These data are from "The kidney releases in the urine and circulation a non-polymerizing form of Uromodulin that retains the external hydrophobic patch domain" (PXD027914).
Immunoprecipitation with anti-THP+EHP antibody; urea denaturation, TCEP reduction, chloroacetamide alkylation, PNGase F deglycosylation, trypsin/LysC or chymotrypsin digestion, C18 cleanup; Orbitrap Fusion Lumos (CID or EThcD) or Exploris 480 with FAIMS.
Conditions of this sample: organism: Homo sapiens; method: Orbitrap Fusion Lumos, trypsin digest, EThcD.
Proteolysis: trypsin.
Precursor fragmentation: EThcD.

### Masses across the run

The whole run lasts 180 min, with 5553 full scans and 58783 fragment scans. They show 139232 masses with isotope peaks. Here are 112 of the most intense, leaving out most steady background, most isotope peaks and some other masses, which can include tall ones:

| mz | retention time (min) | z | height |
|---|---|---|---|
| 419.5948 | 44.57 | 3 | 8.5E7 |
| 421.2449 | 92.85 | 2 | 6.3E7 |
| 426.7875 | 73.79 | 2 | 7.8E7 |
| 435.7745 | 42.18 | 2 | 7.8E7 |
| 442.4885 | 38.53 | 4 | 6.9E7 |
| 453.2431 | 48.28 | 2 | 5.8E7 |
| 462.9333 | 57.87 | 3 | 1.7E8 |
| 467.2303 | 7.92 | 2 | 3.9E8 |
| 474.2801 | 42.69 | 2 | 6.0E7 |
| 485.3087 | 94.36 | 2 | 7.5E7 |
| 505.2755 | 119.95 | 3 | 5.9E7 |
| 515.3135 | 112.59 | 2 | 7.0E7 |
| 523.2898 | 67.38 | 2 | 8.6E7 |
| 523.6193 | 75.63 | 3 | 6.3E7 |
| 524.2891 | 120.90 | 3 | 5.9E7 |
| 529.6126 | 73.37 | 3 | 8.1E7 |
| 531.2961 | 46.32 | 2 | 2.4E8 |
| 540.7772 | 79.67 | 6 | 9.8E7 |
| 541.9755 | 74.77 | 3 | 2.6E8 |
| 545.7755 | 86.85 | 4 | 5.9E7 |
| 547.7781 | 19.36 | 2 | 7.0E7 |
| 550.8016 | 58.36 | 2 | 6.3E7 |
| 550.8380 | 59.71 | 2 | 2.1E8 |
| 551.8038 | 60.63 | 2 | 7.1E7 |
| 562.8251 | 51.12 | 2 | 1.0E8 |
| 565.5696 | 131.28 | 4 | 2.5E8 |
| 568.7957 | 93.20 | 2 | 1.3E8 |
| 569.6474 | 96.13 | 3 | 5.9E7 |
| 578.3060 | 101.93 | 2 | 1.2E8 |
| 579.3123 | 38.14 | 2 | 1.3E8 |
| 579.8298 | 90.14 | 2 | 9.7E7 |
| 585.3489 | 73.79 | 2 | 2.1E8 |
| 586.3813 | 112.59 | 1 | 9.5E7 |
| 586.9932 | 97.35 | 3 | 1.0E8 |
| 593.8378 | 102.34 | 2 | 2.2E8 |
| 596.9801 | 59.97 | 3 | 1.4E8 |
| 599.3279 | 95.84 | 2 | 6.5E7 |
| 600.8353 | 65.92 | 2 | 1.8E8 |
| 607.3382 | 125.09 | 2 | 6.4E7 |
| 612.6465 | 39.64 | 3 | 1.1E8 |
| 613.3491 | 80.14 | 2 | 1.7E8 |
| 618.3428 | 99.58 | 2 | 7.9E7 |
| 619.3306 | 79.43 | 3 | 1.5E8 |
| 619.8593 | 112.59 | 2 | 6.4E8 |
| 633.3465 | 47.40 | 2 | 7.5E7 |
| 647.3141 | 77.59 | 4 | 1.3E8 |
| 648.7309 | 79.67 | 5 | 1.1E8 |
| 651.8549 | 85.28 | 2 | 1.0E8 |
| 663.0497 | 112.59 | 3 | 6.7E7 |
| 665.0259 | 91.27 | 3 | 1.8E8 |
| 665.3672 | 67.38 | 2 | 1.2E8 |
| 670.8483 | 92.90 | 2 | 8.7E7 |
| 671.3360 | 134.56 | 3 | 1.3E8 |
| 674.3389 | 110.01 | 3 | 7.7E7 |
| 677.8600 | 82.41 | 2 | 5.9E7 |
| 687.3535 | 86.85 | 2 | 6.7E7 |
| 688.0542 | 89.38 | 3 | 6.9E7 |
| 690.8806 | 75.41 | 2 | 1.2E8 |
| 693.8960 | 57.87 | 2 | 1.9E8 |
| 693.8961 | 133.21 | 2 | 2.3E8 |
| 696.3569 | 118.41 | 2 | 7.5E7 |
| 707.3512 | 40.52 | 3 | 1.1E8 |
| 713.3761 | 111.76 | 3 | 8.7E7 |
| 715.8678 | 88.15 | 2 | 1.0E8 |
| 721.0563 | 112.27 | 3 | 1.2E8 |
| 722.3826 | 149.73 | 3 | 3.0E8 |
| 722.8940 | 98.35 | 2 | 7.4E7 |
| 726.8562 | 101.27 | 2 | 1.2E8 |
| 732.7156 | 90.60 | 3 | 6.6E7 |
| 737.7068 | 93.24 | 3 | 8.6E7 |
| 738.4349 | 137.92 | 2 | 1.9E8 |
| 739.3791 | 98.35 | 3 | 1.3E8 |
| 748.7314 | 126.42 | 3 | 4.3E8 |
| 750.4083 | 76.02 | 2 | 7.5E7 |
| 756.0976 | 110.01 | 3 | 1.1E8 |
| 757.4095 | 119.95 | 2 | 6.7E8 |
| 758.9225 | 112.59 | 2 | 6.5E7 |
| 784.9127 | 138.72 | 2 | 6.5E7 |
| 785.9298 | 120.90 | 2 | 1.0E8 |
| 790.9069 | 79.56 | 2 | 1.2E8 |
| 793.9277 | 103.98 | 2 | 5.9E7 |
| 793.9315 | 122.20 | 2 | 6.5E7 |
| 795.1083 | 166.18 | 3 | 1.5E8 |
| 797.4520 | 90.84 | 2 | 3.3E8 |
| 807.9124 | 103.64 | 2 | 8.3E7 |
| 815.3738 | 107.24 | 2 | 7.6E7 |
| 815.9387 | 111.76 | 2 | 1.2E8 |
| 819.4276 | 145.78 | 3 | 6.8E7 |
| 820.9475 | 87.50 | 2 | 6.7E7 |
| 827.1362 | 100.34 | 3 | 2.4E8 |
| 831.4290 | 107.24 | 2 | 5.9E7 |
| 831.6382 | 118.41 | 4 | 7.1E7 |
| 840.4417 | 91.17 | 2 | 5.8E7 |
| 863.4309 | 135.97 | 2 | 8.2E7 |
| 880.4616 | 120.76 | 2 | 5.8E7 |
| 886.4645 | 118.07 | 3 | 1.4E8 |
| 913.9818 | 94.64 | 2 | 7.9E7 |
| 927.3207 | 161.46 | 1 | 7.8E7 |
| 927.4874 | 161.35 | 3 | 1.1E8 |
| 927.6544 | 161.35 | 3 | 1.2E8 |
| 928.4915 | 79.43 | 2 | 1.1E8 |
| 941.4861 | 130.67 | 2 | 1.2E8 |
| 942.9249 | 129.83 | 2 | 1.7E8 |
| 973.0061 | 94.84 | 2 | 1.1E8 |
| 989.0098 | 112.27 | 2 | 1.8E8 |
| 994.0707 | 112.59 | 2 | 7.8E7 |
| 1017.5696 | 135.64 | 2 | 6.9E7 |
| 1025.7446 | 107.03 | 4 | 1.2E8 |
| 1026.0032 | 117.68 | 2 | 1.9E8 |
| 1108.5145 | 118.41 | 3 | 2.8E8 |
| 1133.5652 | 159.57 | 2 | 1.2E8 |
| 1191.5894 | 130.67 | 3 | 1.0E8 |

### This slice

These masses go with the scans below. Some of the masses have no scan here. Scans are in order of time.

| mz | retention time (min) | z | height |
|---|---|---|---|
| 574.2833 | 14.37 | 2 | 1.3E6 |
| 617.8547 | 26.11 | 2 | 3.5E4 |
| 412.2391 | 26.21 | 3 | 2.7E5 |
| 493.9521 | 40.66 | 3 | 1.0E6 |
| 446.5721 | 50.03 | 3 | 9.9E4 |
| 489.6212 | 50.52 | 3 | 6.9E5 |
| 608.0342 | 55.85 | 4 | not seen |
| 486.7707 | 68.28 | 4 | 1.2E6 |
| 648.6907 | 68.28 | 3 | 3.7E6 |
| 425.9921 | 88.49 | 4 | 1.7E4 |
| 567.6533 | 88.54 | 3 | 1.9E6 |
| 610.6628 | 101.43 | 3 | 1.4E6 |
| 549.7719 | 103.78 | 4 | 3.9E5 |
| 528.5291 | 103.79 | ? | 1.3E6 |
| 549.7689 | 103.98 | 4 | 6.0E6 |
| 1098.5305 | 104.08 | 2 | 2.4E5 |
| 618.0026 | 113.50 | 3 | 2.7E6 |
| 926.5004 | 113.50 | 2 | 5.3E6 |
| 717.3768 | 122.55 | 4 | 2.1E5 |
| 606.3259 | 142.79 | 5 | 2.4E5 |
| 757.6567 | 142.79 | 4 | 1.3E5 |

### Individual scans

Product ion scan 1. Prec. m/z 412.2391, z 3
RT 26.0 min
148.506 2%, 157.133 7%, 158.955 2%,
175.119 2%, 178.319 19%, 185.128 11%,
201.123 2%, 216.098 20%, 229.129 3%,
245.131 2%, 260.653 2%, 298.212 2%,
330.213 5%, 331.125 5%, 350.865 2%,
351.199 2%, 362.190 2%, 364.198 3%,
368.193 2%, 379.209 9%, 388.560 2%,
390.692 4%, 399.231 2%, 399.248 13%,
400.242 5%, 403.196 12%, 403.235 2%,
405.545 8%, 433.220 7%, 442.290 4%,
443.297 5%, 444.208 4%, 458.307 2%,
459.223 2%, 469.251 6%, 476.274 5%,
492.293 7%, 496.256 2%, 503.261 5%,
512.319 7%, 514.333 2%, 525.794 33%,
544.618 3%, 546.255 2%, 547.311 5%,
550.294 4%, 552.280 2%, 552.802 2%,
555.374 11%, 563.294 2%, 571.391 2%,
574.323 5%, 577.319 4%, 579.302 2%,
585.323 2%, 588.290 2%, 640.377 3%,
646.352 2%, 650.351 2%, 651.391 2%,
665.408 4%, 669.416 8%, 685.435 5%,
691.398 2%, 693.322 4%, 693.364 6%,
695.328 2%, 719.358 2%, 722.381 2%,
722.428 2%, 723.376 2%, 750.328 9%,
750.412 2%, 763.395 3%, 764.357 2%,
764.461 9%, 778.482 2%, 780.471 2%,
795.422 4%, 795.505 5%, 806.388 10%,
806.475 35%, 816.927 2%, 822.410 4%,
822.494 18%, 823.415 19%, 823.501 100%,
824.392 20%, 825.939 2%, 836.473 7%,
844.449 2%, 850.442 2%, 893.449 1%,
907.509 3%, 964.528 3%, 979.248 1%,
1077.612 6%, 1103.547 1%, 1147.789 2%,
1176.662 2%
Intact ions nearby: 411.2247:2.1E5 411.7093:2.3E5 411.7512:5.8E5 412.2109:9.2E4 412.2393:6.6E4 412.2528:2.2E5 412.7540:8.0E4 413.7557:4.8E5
Ranking:
* ALLAQHANAGLR (confidence 0.99)
Identified fragments: 525.794 y10++, 185.128 b2, 157.133 a2, 836.473 c8, 469.251 y9++, 1077.612 c11, 400.242 z4, 330.213 z3+H, 574.323 z11++, 964.528 c10, 907.509 c9, 651.391 c6, 351.199 y10+++ isotope, 399.231 y4-NH3, 388.560 y11+++, 298.212 b3, 350.865 y10+++, 850.442 z8, 585.323 z6, 722.381 z7, 514.333 c5, 722.428 c7, 175.119 y1

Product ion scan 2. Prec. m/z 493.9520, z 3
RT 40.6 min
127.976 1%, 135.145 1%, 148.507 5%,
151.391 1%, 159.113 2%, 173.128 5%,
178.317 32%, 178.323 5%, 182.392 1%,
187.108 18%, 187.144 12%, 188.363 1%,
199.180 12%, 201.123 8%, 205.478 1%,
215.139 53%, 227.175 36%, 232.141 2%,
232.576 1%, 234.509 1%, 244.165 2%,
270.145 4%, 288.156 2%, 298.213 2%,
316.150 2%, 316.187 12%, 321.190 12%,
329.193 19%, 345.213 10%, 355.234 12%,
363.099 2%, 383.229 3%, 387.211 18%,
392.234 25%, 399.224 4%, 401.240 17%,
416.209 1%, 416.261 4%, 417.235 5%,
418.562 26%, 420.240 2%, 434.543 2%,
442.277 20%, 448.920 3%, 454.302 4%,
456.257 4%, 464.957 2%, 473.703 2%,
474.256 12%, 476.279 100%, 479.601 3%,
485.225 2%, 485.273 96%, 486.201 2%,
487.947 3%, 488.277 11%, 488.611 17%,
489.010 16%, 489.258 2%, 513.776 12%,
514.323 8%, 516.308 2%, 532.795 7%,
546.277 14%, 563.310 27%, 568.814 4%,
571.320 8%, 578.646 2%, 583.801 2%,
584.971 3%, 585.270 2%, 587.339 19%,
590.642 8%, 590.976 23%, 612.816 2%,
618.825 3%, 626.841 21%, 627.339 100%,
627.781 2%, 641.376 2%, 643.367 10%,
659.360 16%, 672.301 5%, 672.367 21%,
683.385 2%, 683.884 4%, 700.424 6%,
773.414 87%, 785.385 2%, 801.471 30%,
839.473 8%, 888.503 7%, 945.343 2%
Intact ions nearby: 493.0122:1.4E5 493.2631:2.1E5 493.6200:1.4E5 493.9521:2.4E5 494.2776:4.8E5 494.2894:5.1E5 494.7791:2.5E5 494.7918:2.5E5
Ranking:
* IIQVDRNPQALGR (confidence 0.98)
Identified fragments: 627.339 y11++, 227.175 b2, 563.310 y10++, 418.562 y11+++, 488.611 parent-NH3+++ isotope, 355.234 b3, 321.190 y6++, 513.776 y9++, 199.180 a2, 488.277 parent-NH3+++, 839.473 b7, 532.795 b9++, 416.261 y4, 683.884 y12++, 456.257 y8++, 454.302 b4, 618.825 y11-NH3++, 487.947 parent-H2O+++, 420.240 b7++, 232.141 y2, 641.376 y6
Probable second peptide in the scan: VSTILETPK, charge 2, m/z 494.29; its peaks: 187.108 b2, 244.165 y2, 288.156 b3, 345.213 y3, 401.240 b4, 474.256 y4, 514.323 b5, 587.339 y5, 643.367 b6, 700.424 y6, 801.471 y7, 888.503 y8

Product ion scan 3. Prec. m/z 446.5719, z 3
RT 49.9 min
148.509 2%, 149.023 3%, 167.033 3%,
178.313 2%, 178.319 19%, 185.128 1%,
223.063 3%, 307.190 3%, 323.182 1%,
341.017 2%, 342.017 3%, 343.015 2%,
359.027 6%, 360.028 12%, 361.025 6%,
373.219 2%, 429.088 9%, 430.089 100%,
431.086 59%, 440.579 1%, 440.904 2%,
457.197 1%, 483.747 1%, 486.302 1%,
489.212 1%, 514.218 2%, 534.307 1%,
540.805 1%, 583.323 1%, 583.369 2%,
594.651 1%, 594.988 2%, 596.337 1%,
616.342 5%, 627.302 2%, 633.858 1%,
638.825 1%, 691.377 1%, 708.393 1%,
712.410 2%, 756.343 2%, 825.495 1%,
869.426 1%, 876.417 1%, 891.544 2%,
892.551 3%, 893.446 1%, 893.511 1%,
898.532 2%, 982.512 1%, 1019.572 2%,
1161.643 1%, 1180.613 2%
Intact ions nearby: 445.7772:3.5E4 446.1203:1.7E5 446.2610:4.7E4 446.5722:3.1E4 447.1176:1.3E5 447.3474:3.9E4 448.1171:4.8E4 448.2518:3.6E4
Ranking:
* C[Carbamidomethyl]AAHGLELITPR (confidence 0.90)
Identified fragments: 756.343 c7, 898.532 y8, 712.410 z6, 627.302 c6, 514.218 c5, 1019.572 z9, 583.369 z5, 373.219 y3, 1180.613 c11, 457.197 c4, 486.302 y4, 825.495 z7, 1161.643 z11, 982.512 c9, 869.426 c8

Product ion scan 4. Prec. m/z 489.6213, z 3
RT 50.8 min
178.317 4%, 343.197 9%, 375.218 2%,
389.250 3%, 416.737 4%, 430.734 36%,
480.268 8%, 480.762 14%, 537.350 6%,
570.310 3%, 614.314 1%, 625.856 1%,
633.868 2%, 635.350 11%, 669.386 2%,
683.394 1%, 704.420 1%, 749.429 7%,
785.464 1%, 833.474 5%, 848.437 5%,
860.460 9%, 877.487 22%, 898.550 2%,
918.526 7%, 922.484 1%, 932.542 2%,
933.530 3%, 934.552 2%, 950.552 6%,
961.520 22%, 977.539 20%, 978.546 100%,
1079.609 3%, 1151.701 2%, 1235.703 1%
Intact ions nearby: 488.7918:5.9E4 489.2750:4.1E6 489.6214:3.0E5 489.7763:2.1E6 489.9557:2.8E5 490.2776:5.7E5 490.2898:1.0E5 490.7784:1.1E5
Ranking:
* KSGVLPWLRPDAK (confidence 0.90)
Identified fragments: 389.250 c4, 1079.609 z9, 570.310 z5, 669.386 c12++, 898.550 c8, 1151.701 c10, 633.868 c11++, 785.464 c7, 1235.703 z11, 683.394 z6
Probable second peptide in the scan: ILHVGDPQV, charge 2, m/z 489.27; its peaks: 343.197 y3, 614.314 y6, 635.350 b6, 860.460 b8

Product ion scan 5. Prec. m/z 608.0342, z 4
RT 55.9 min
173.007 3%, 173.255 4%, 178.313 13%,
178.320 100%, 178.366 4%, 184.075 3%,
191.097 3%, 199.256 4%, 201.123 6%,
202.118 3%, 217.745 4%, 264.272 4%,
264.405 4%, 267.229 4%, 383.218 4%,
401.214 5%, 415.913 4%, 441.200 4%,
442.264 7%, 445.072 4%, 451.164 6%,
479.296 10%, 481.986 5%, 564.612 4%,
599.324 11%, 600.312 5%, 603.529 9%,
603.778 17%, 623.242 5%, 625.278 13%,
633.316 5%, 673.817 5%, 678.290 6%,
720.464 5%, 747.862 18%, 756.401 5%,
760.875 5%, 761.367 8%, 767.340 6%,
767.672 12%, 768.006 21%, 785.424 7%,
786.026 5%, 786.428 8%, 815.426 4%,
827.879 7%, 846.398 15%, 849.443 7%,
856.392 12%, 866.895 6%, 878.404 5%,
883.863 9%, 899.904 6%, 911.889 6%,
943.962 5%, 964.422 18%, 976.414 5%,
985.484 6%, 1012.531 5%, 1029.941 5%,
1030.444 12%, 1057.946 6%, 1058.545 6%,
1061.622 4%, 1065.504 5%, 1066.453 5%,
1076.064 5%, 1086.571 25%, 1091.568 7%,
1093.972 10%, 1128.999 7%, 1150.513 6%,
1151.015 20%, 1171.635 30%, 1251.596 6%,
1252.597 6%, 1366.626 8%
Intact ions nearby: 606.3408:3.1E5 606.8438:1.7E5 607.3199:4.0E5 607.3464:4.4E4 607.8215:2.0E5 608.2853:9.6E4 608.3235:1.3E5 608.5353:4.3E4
Ranking:
* IKGYEGPSLEC[Carbamidomethyl]DKC[Carbamidomethyl]GSEMQLK (confidence 0.99)
Identified fragments: 768.006 c20+++ 2nd isotope, 747.862 c13++, 964.422 c17++, 603.778 parent-NH3++++, 767.672 c20+++ isotope, 856.392 c15++, 1093.972 c19++, 479.296 c4, 603.529 parent-H2O++++, 1366.626 c12, 849.443 c8, 1091.568 c10, 827.879 c14++, 1057.946 z18++, 1150.513 c20++, 767.340 c20+++, 1252.597 c11 isotope, 911.889 z16++, 899.904 c16++, 1251.596 c11, 678.290 y11++, 976.414 z17++, 1029.941 c18++, 1065.504 z9+H

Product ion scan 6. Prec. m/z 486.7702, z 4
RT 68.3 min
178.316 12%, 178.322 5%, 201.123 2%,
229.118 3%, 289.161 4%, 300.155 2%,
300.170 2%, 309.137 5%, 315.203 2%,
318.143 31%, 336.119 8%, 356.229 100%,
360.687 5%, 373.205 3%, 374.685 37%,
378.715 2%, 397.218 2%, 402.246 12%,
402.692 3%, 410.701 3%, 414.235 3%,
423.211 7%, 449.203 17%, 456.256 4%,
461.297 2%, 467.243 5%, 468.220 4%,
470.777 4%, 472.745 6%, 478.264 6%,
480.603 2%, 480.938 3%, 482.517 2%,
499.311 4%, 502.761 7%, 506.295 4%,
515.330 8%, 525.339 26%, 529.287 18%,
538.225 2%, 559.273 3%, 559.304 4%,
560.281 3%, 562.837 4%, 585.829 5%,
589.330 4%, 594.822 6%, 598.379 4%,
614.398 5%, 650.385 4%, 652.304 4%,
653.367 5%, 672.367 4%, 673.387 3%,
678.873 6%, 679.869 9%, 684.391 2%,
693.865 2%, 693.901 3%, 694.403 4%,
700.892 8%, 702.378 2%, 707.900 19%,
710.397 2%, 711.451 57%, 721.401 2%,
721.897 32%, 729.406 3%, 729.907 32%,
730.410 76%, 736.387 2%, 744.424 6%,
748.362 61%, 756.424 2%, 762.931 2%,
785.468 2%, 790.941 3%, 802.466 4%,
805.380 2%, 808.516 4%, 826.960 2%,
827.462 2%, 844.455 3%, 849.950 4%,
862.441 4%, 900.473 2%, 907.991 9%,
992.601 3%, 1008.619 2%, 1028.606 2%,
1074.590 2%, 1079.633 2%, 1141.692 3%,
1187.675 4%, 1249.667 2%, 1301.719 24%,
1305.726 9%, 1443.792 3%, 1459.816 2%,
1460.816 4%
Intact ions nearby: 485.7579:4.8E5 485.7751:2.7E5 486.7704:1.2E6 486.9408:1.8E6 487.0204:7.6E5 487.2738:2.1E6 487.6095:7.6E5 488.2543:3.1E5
Ranking:
* KTQVDALAIAIGTSHGAYK (confidence 0.90)
Identified fragments: 1301.719 y13, 907.991 c18++, 502.761 y10++, 594.822 y12++, 678.873 z14++, 467.243 y9++, 694.403 c14++ isotope, 559.304 y11++, 562.837 b11++, 470.777 b9++, 589.330 c5, 650.385 c13++, 849.950 z17++, 506.295 b10++, 790.941 c16++, 693.901 c14++, 414.235 b8++, 560.281 z5+H, 410.701 y8++, 559.273 z5, 1141.692 c11, 402.692 z8++, 373.205 y11+++, 827.462 b8, 736.387 z15++, 900.473 z18++, 1028.606 c10, 756.424 b7, 482.517 parent-NH3++++, 805.380 z8+H, 378.715 b7++
Probable second peptide in the scan: HEPSSPLPVLLNR, charge 3, m/z 486.94; its peaks: 289.161 y2, 402.246 y3, 515.330 y4, 538.225 b5, 614.398 y5, 711.451 y6, 748.362 b7, 1008.619 y9

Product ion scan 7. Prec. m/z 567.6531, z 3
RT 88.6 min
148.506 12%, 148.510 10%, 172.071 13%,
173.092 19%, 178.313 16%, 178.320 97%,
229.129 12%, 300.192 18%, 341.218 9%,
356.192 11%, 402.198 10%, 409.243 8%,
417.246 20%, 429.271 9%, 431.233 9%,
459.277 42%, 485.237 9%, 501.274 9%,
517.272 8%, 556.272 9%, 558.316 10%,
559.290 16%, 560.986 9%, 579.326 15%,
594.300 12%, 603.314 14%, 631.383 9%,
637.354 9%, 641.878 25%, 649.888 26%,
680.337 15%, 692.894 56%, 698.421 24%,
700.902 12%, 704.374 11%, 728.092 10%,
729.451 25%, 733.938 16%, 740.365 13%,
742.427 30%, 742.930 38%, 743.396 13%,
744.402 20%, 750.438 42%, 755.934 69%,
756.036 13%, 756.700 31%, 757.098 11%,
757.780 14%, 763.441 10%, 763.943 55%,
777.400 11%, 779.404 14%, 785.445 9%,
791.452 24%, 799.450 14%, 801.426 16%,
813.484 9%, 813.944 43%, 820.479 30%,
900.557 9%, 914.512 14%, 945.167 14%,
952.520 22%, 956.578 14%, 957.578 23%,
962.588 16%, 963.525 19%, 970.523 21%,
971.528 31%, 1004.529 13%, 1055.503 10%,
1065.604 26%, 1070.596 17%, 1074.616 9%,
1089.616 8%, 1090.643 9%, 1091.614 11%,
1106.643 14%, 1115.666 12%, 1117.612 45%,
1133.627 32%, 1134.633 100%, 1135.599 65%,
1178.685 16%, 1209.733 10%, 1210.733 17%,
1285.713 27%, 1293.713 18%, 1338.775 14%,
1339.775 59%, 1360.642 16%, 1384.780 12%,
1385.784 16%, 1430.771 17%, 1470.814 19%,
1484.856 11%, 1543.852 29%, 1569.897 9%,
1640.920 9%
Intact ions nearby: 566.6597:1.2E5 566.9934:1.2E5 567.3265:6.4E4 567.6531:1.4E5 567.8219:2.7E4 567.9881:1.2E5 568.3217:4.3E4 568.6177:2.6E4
Ranking:
* SNVVADHLVLLDHLR (confidence 0.99)
Identified fragments: 692.894 z12++, 750.438 z6, 742.930 z13++ isotope, 742.427 z13++, 1543.852 c14, 1285.713 z11, 1065.604 c10, 952.520 c9, 417.246 c4, 1293.713 c12, 1430.771 c13, 962.588 z8, 1385.784 z12+H, 1178.685 c11, 799.450 z14++, 603.314 c6, 740.365 c7, 1115.666 y9, 1384.780 z12, 700.902 y12++, 1484.856 z13+H, 637.354 z5, 409.243 z3

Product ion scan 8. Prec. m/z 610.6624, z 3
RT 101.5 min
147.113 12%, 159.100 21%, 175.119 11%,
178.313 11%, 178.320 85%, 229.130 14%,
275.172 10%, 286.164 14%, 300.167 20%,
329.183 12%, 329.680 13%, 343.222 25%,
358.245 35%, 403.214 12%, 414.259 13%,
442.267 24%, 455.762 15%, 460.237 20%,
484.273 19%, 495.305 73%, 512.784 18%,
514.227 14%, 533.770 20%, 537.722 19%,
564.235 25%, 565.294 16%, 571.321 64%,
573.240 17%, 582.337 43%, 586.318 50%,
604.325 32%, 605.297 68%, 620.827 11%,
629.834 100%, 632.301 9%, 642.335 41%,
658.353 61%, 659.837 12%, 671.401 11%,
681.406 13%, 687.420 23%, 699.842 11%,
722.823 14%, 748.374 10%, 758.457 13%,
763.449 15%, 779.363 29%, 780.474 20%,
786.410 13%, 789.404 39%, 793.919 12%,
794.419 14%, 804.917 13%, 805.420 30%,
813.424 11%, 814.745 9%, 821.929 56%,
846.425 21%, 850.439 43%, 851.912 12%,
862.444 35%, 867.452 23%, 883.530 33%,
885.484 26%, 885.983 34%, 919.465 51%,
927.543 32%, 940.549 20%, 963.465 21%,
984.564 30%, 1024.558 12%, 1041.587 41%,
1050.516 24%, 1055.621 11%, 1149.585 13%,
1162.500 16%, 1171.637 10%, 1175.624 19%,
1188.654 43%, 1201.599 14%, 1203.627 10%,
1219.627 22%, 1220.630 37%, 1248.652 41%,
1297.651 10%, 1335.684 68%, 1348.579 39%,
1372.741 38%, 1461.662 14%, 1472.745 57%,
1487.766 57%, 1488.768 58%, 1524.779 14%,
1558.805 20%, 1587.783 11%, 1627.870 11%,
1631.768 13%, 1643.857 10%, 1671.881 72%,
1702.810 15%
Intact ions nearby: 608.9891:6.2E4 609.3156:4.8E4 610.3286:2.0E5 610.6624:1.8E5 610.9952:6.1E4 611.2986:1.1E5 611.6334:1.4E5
Ranking: no confident match
Some peaks fit a peptide that may have been co-isolated: IGAVHSVVFGGFSPDALR, charge 3, m/z 610.33; its peaks: 175.119 y1, 571.321 y5, 658.353 y6, 763.449 b8, 805.420 y7, 862.444 y8, 919.465 y9, 1024.558 b11, 1488.768 y14

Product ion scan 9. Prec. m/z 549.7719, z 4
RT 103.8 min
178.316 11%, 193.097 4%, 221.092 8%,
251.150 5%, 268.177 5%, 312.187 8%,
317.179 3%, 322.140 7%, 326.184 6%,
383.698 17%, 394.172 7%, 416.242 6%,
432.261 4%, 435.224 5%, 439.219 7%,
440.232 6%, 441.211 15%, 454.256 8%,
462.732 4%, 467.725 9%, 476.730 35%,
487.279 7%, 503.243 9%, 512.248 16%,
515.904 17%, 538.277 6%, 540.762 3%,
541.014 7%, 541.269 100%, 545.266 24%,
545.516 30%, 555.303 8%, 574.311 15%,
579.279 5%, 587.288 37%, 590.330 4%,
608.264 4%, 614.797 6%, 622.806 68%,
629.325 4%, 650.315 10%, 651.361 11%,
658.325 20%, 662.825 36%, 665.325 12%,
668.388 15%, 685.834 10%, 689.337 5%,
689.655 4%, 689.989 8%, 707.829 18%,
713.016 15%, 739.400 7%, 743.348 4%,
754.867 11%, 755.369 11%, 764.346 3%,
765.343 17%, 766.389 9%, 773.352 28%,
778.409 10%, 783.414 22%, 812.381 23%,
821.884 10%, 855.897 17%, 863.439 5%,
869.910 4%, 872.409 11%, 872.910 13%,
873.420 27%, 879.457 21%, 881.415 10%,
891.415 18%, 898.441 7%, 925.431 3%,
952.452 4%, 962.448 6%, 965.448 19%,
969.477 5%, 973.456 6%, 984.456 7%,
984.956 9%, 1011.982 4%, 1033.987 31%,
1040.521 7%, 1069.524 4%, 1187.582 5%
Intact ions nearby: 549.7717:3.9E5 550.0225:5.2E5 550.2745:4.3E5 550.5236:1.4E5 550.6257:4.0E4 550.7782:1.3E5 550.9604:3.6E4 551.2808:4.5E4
Ranking:
* LHWTLDDAAFHSPDSAWVK (confidence 0.90)
Identified fragments: 622.806 y11++, 587.288 y10++, 662.825 c11++, 476.730 b8++, 1033.987 c18++, 545.516 parent-NH3++++, 773.352 y14++, 873.420 z8, 545.266 parent-H2O++++, 812.381 c14++, 783.414 c6, 658.325 y12++, 965.448 z17++, 707.829 z13++, 891.415 c16++, 383.698 b6++, 515.904 y14+++, 855.897 c15++, 765.343 z14++, 512.248 b9++, 574.311 z5, 668.388 c5, 441.211 b7++, 872.910 z16++ isotope, 755.369 c13++ isotope, 872.409 z16++, 651.361 b5, 754.867 c13++, 821.884 z15++, 650.315 z12++, 881.415 b7, 766.389 b6, 467.725 b8-H2O++, 503.243 b9-H2O++, 984.956 c17++ isotope, 454.256 c3, 555.303 c4, 689.989 c18+++ isotope, 898.441 c7, 487.279 z4, 439.219 y12+++, 1040.521 c9, 984.456 c17++, 973.456 y17++, 416.242 z3, 538.277 b4, 326.184 b5++, 614.797 z11++, 251.150 b2, 1187.582 c10, 689.337 z6, 579.279 z10++, 268.177 c2, 969.477 c8, 689.655 c18+++, 952.452 b8, 590.330 y5, 432.261 y3, 764.346 y14-H2O++, 317.179 b5-H2O++

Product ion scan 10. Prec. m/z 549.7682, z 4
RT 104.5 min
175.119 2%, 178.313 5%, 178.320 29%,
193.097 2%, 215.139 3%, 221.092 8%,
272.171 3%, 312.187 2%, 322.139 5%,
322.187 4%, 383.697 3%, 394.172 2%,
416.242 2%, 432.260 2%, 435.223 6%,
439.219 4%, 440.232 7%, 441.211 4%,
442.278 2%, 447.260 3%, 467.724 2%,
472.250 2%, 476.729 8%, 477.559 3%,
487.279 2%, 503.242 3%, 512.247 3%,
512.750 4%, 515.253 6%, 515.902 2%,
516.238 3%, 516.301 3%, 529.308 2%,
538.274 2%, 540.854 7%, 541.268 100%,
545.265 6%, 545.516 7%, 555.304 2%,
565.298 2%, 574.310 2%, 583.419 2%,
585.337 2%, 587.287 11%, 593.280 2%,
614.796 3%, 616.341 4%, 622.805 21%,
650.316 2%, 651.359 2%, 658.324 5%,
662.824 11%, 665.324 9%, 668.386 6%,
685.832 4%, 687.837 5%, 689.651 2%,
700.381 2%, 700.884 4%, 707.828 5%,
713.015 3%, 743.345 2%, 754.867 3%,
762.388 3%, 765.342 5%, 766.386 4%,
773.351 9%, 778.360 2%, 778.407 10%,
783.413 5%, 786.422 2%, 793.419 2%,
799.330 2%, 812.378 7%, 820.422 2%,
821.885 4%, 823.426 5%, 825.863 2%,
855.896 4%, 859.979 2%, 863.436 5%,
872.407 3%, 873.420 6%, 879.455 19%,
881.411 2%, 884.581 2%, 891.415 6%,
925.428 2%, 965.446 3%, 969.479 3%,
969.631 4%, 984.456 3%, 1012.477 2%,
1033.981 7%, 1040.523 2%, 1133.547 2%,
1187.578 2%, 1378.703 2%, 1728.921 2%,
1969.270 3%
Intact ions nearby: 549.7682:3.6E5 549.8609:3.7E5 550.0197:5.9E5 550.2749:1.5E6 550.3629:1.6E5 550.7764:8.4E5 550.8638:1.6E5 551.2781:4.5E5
Same precursor as scan 9. Shared peaks include scan 9's z8, z11++, z12++, z13++, z14++, z15++, z16++ and z17++.
Ranking:
* LHWTLDDAAFHSPDSAWVK (confidence 0.99)
Identified fragments: 622.805 y11++, 587.287 y10++, 662.824 c11++, 773.351 y14++, 476.729 b8++, 812.378 c14++, 1033.981 c18++, 545.516 parent-NH3++++, 668.386 c5, 873.420 z8, 545.265 parent-H2O++++, 891.415 c16++, 707.828 z13++, 658.324 y12++, 783.413 c6, 765.342 z14++, 439.219 y12+++, 855.896 c15++, 821.885 z15++, 766.386 b6, 441.211 b7++, 503.242 b9-H2O++, 754.867 c13++, 965.446 z17++, 872.407 z16++, 477.559 y13+++, 516.238 y14+++ isotope, 383.697 b6++, 614.796 z11++, 512.247 b9++, 984.456 c17++, 969.479 c8, 1040.523 c9, 515.902 y14+++, 555.304 c4, 574.310 z5, 650.316 z12++, 881.411 b7, 487.279 z4, 1187.578 c10, 467.724 b8-H2O++, 416.242 z3, 651.359 b5, 538.274 b4, 432.260 y3

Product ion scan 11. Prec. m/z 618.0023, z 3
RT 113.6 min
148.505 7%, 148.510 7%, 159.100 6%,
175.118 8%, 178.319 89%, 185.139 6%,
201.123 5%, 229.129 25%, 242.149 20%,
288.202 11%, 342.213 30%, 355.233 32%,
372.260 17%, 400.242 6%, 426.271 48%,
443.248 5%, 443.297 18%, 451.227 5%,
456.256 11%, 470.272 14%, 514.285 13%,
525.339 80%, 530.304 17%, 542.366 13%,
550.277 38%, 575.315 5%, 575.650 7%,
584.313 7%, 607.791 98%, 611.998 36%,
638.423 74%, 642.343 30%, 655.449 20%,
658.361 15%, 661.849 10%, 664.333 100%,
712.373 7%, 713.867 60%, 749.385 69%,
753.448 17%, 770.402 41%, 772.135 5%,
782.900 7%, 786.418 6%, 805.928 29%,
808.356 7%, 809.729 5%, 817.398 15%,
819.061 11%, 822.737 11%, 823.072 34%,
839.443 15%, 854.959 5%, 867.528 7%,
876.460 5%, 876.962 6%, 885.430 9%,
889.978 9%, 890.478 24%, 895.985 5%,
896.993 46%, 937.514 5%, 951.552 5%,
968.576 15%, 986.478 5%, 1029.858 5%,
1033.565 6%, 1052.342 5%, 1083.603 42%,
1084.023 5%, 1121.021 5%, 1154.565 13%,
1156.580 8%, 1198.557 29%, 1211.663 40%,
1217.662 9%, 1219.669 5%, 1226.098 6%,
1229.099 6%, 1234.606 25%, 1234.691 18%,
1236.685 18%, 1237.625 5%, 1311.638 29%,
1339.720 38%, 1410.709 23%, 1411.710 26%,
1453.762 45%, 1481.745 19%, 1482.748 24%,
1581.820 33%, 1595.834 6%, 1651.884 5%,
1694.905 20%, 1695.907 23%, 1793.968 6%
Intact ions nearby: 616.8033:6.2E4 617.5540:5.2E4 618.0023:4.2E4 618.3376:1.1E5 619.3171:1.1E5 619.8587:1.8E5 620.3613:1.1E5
Ranking:
* GALLAVLDPTDQQNQLR (confidence 0.99)
Identified fragments: 664.333 y11++, 607.791 y10++, 525.339 b6, 638.423 b7, 749.385 y13++, 713.867 y12++, 426.271 b5, 1453.762 c14, 1083.603 c11, 770.402 z6, 1211.663 c12, 1339.720 c13, 550.277 y9++, 611.998 parent-H2O+++, 1581.820 c15, 355.233 b4, 642.343 z5, 805.928 y14++, 1311.638 z11, 1198.557 z10, 1411.710 z12+H, 1482.748 z13+H, 1410.709 z12, 1695.907 c16 isotope, 655.449 c7, 242.149 b3, 1694.905 c16, 1481.745 z13, 443.297 c5, 372.260 c4, 753.448 b8, 530.304 y4, 658.361 y5, 968.576 c10, 514.285 z4, 542.366 c6, 288.202 y2, 885.430 z7, 889.978 z16++, 175.118 y1, 867.528 c9, 575.650 y15+++ isotope, 400.242 z3, 786.418 y6, 159.100 z1, 1595.834 z14+H, 986.478 z8, 575.315 y15+++, 451.227 y7++, 951.552 b10

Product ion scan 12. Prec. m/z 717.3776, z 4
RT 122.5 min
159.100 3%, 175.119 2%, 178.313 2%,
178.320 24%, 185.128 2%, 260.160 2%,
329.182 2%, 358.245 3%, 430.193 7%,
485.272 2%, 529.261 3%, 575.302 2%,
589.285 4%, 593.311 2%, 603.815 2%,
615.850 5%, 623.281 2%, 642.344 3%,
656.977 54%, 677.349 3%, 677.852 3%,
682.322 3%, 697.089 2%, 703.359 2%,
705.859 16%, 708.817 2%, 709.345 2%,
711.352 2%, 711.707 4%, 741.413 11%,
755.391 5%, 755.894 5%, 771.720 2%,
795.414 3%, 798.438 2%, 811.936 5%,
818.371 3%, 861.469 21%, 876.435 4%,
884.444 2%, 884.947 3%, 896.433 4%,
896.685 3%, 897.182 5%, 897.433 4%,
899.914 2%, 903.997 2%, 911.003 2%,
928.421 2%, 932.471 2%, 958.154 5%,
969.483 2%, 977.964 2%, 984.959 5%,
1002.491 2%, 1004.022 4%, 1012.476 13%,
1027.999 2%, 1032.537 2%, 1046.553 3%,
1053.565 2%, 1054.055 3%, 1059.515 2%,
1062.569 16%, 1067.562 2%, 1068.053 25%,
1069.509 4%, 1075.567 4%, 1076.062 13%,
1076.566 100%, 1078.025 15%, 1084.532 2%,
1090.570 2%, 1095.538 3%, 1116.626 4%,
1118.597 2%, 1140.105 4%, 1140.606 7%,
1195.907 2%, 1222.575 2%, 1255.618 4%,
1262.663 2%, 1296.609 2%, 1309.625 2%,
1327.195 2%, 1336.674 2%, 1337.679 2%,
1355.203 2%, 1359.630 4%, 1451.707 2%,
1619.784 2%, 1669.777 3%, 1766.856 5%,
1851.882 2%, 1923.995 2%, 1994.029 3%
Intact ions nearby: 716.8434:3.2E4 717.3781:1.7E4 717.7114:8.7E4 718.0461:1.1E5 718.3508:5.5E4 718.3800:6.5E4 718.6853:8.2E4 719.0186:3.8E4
Ranking: unknown

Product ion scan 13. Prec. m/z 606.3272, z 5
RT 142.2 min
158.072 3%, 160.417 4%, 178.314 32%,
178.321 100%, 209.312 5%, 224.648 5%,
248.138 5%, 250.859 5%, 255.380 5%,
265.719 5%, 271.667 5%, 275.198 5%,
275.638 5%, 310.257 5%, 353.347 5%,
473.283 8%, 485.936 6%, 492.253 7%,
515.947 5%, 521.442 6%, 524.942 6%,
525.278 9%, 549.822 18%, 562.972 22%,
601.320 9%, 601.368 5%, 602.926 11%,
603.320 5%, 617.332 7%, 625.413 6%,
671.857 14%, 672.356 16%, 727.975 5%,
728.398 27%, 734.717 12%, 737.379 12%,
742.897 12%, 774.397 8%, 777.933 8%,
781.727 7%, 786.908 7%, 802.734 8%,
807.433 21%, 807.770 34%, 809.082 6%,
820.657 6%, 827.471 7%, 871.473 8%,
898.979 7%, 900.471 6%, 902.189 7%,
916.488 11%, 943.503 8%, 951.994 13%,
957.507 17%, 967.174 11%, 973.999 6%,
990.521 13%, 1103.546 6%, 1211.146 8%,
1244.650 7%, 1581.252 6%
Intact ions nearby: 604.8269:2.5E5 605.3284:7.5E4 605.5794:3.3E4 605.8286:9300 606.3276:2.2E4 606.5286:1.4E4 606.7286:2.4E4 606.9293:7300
Ranking:
* LRPQLSDDKYAWVLEDGAELVANLRR (confidence 0.90)
Identified fragments: 728.398 y13++, 549.822 y10++, 957.507 c25+++, 672.356 y12++ isotope, 671.857 y12++, 734.717 z19+++, 737.379 b12++, 916.488 c15++, 525.278 b13+++ isotope, 777.933 y14++, 617.332 c10++, 827.471 c7, 786.908 b13++, 524.942 b13+++, 625.413 c5, 973.999 c16++, 485.936 y13+++, 271.667 z4++

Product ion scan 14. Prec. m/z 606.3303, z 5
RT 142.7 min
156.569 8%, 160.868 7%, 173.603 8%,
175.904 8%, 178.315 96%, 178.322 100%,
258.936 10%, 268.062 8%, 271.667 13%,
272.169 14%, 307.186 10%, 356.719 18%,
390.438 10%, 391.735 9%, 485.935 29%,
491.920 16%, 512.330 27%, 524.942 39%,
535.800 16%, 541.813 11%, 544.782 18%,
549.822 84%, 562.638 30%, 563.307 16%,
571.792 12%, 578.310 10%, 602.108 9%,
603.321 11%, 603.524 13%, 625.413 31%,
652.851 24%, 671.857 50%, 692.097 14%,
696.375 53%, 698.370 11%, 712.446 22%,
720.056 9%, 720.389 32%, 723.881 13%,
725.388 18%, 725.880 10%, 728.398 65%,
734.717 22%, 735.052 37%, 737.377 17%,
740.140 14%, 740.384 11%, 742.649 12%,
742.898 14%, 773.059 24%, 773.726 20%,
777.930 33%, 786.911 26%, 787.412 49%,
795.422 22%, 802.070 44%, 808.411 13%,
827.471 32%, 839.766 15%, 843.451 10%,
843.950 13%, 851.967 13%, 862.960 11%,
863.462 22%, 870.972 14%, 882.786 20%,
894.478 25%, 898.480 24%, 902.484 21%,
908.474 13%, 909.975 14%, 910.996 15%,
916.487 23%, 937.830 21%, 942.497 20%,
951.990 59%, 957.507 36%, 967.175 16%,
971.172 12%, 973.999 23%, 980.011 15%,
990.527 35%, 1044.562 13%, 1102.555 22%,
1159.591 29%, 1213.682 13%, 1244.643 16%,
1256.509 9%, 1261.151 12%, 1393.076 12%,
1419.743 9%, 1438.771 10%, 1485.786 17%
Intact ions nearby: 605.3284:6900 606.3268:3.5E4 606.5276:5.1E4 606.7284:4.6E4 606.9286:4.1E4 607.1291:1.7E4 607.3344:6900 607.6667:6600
The same precursor as scan 13. Shared peaks include that scan's c25+++, y10++, y12++, y13++, y13+++, y14++, z4++ and z19+++.
Ranking:
* LRPQLSDDKYAWVLEDGAELVANLRR (confidence 0.90)
Identified fragments: 549.822 y10++, 728.398 y13++, 696.375 z18+++, 671.857 y12++, 787.412 b13++ isotope, 802.070 z21+++, 524.942 b13+++, 735.052 z19+++ isotope, 957.507 c25+++, 777.930 y14++, 720.389 z13++, 827.471 c7, 625.413 c5, 562.638 b14+++, 485.935 y13+++, 512.330 c4, 786.911 b13++, 652.851 c11++, 898.480 z16++, 773.059 c20+++, 916.487 c15++, 973.999 c16++, 712.446 c6, 1102.555 c19++, 863.462 z15++ isotope, 795.422 c13++, 734.717 z19+++, 942.497 c8, 356.719 z6++, 737.377 b12++, 491.920 b12+++, 535.800 c9++, 839.766 z22+++, 980.011 z17++, 870.972 y15++, 843.950 b14++ isotope, 851.967 c14++, 271.667 z4++, 541.813 z10++, 862.960 z15++, 307.186 z5++, 843.451 b14++, 1438.771 y13-NH3

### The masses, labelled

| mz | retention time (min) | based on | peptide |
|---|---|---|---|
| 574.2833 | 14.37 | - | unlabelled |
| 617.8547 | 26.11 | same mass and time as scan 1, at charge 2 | ALLAQHANAGLR |
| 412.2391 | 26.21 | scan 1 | ALLAQHANAGLR |
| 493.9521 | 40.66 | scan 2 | IIQVDRNPQALGR |
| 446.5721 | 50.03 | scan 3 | C[Carbamidomethyl]AAHGLELITPR |
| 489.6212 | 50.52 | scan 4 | KSGVLPWLRPDAK |
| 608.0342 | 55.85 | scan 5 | IKGYEGPSLEC[Carbamidomethyl]DKC[Carbamidomethyl]GSEMQLK |
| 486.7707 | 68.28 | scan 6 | KTQVDALAIAIGTSHGAYK |
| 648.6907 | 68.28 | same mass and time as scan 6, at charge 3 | KTQVDALAIAIGTSHGAYK |
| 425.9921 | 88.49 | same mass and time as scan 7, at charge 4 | SNVVADHLVLLDHLR |
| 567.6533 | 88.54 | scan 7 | SNVVADHLVLLDHLR |
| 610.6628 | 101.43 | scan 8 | unlabelled |
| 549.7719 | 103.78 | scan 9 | LHWTLDDAAFHSPDSAWVK |
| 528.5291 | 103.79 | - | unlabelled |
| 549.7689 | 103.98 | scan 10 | LHWTLDDAAFHSPDSAWVK |
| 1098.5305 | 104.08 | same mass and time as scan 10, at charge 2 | LHWTLDDAAFHSPDSAWVK |
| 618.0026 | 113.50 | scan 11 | GALLAVLDPTDQQNQLR |
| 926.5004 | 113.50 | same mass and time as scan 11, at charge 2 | GALLAVLDPTDQQNQLR |
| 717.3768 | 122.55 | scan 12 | unlabelled |
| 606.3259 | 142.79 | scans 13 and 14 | LRPQLSDDKYAWVLEDGAELVANLRR |
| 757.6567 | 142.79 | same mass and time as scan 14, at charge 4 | LRPQLSDDKYAWVLEDGAELVANLRR |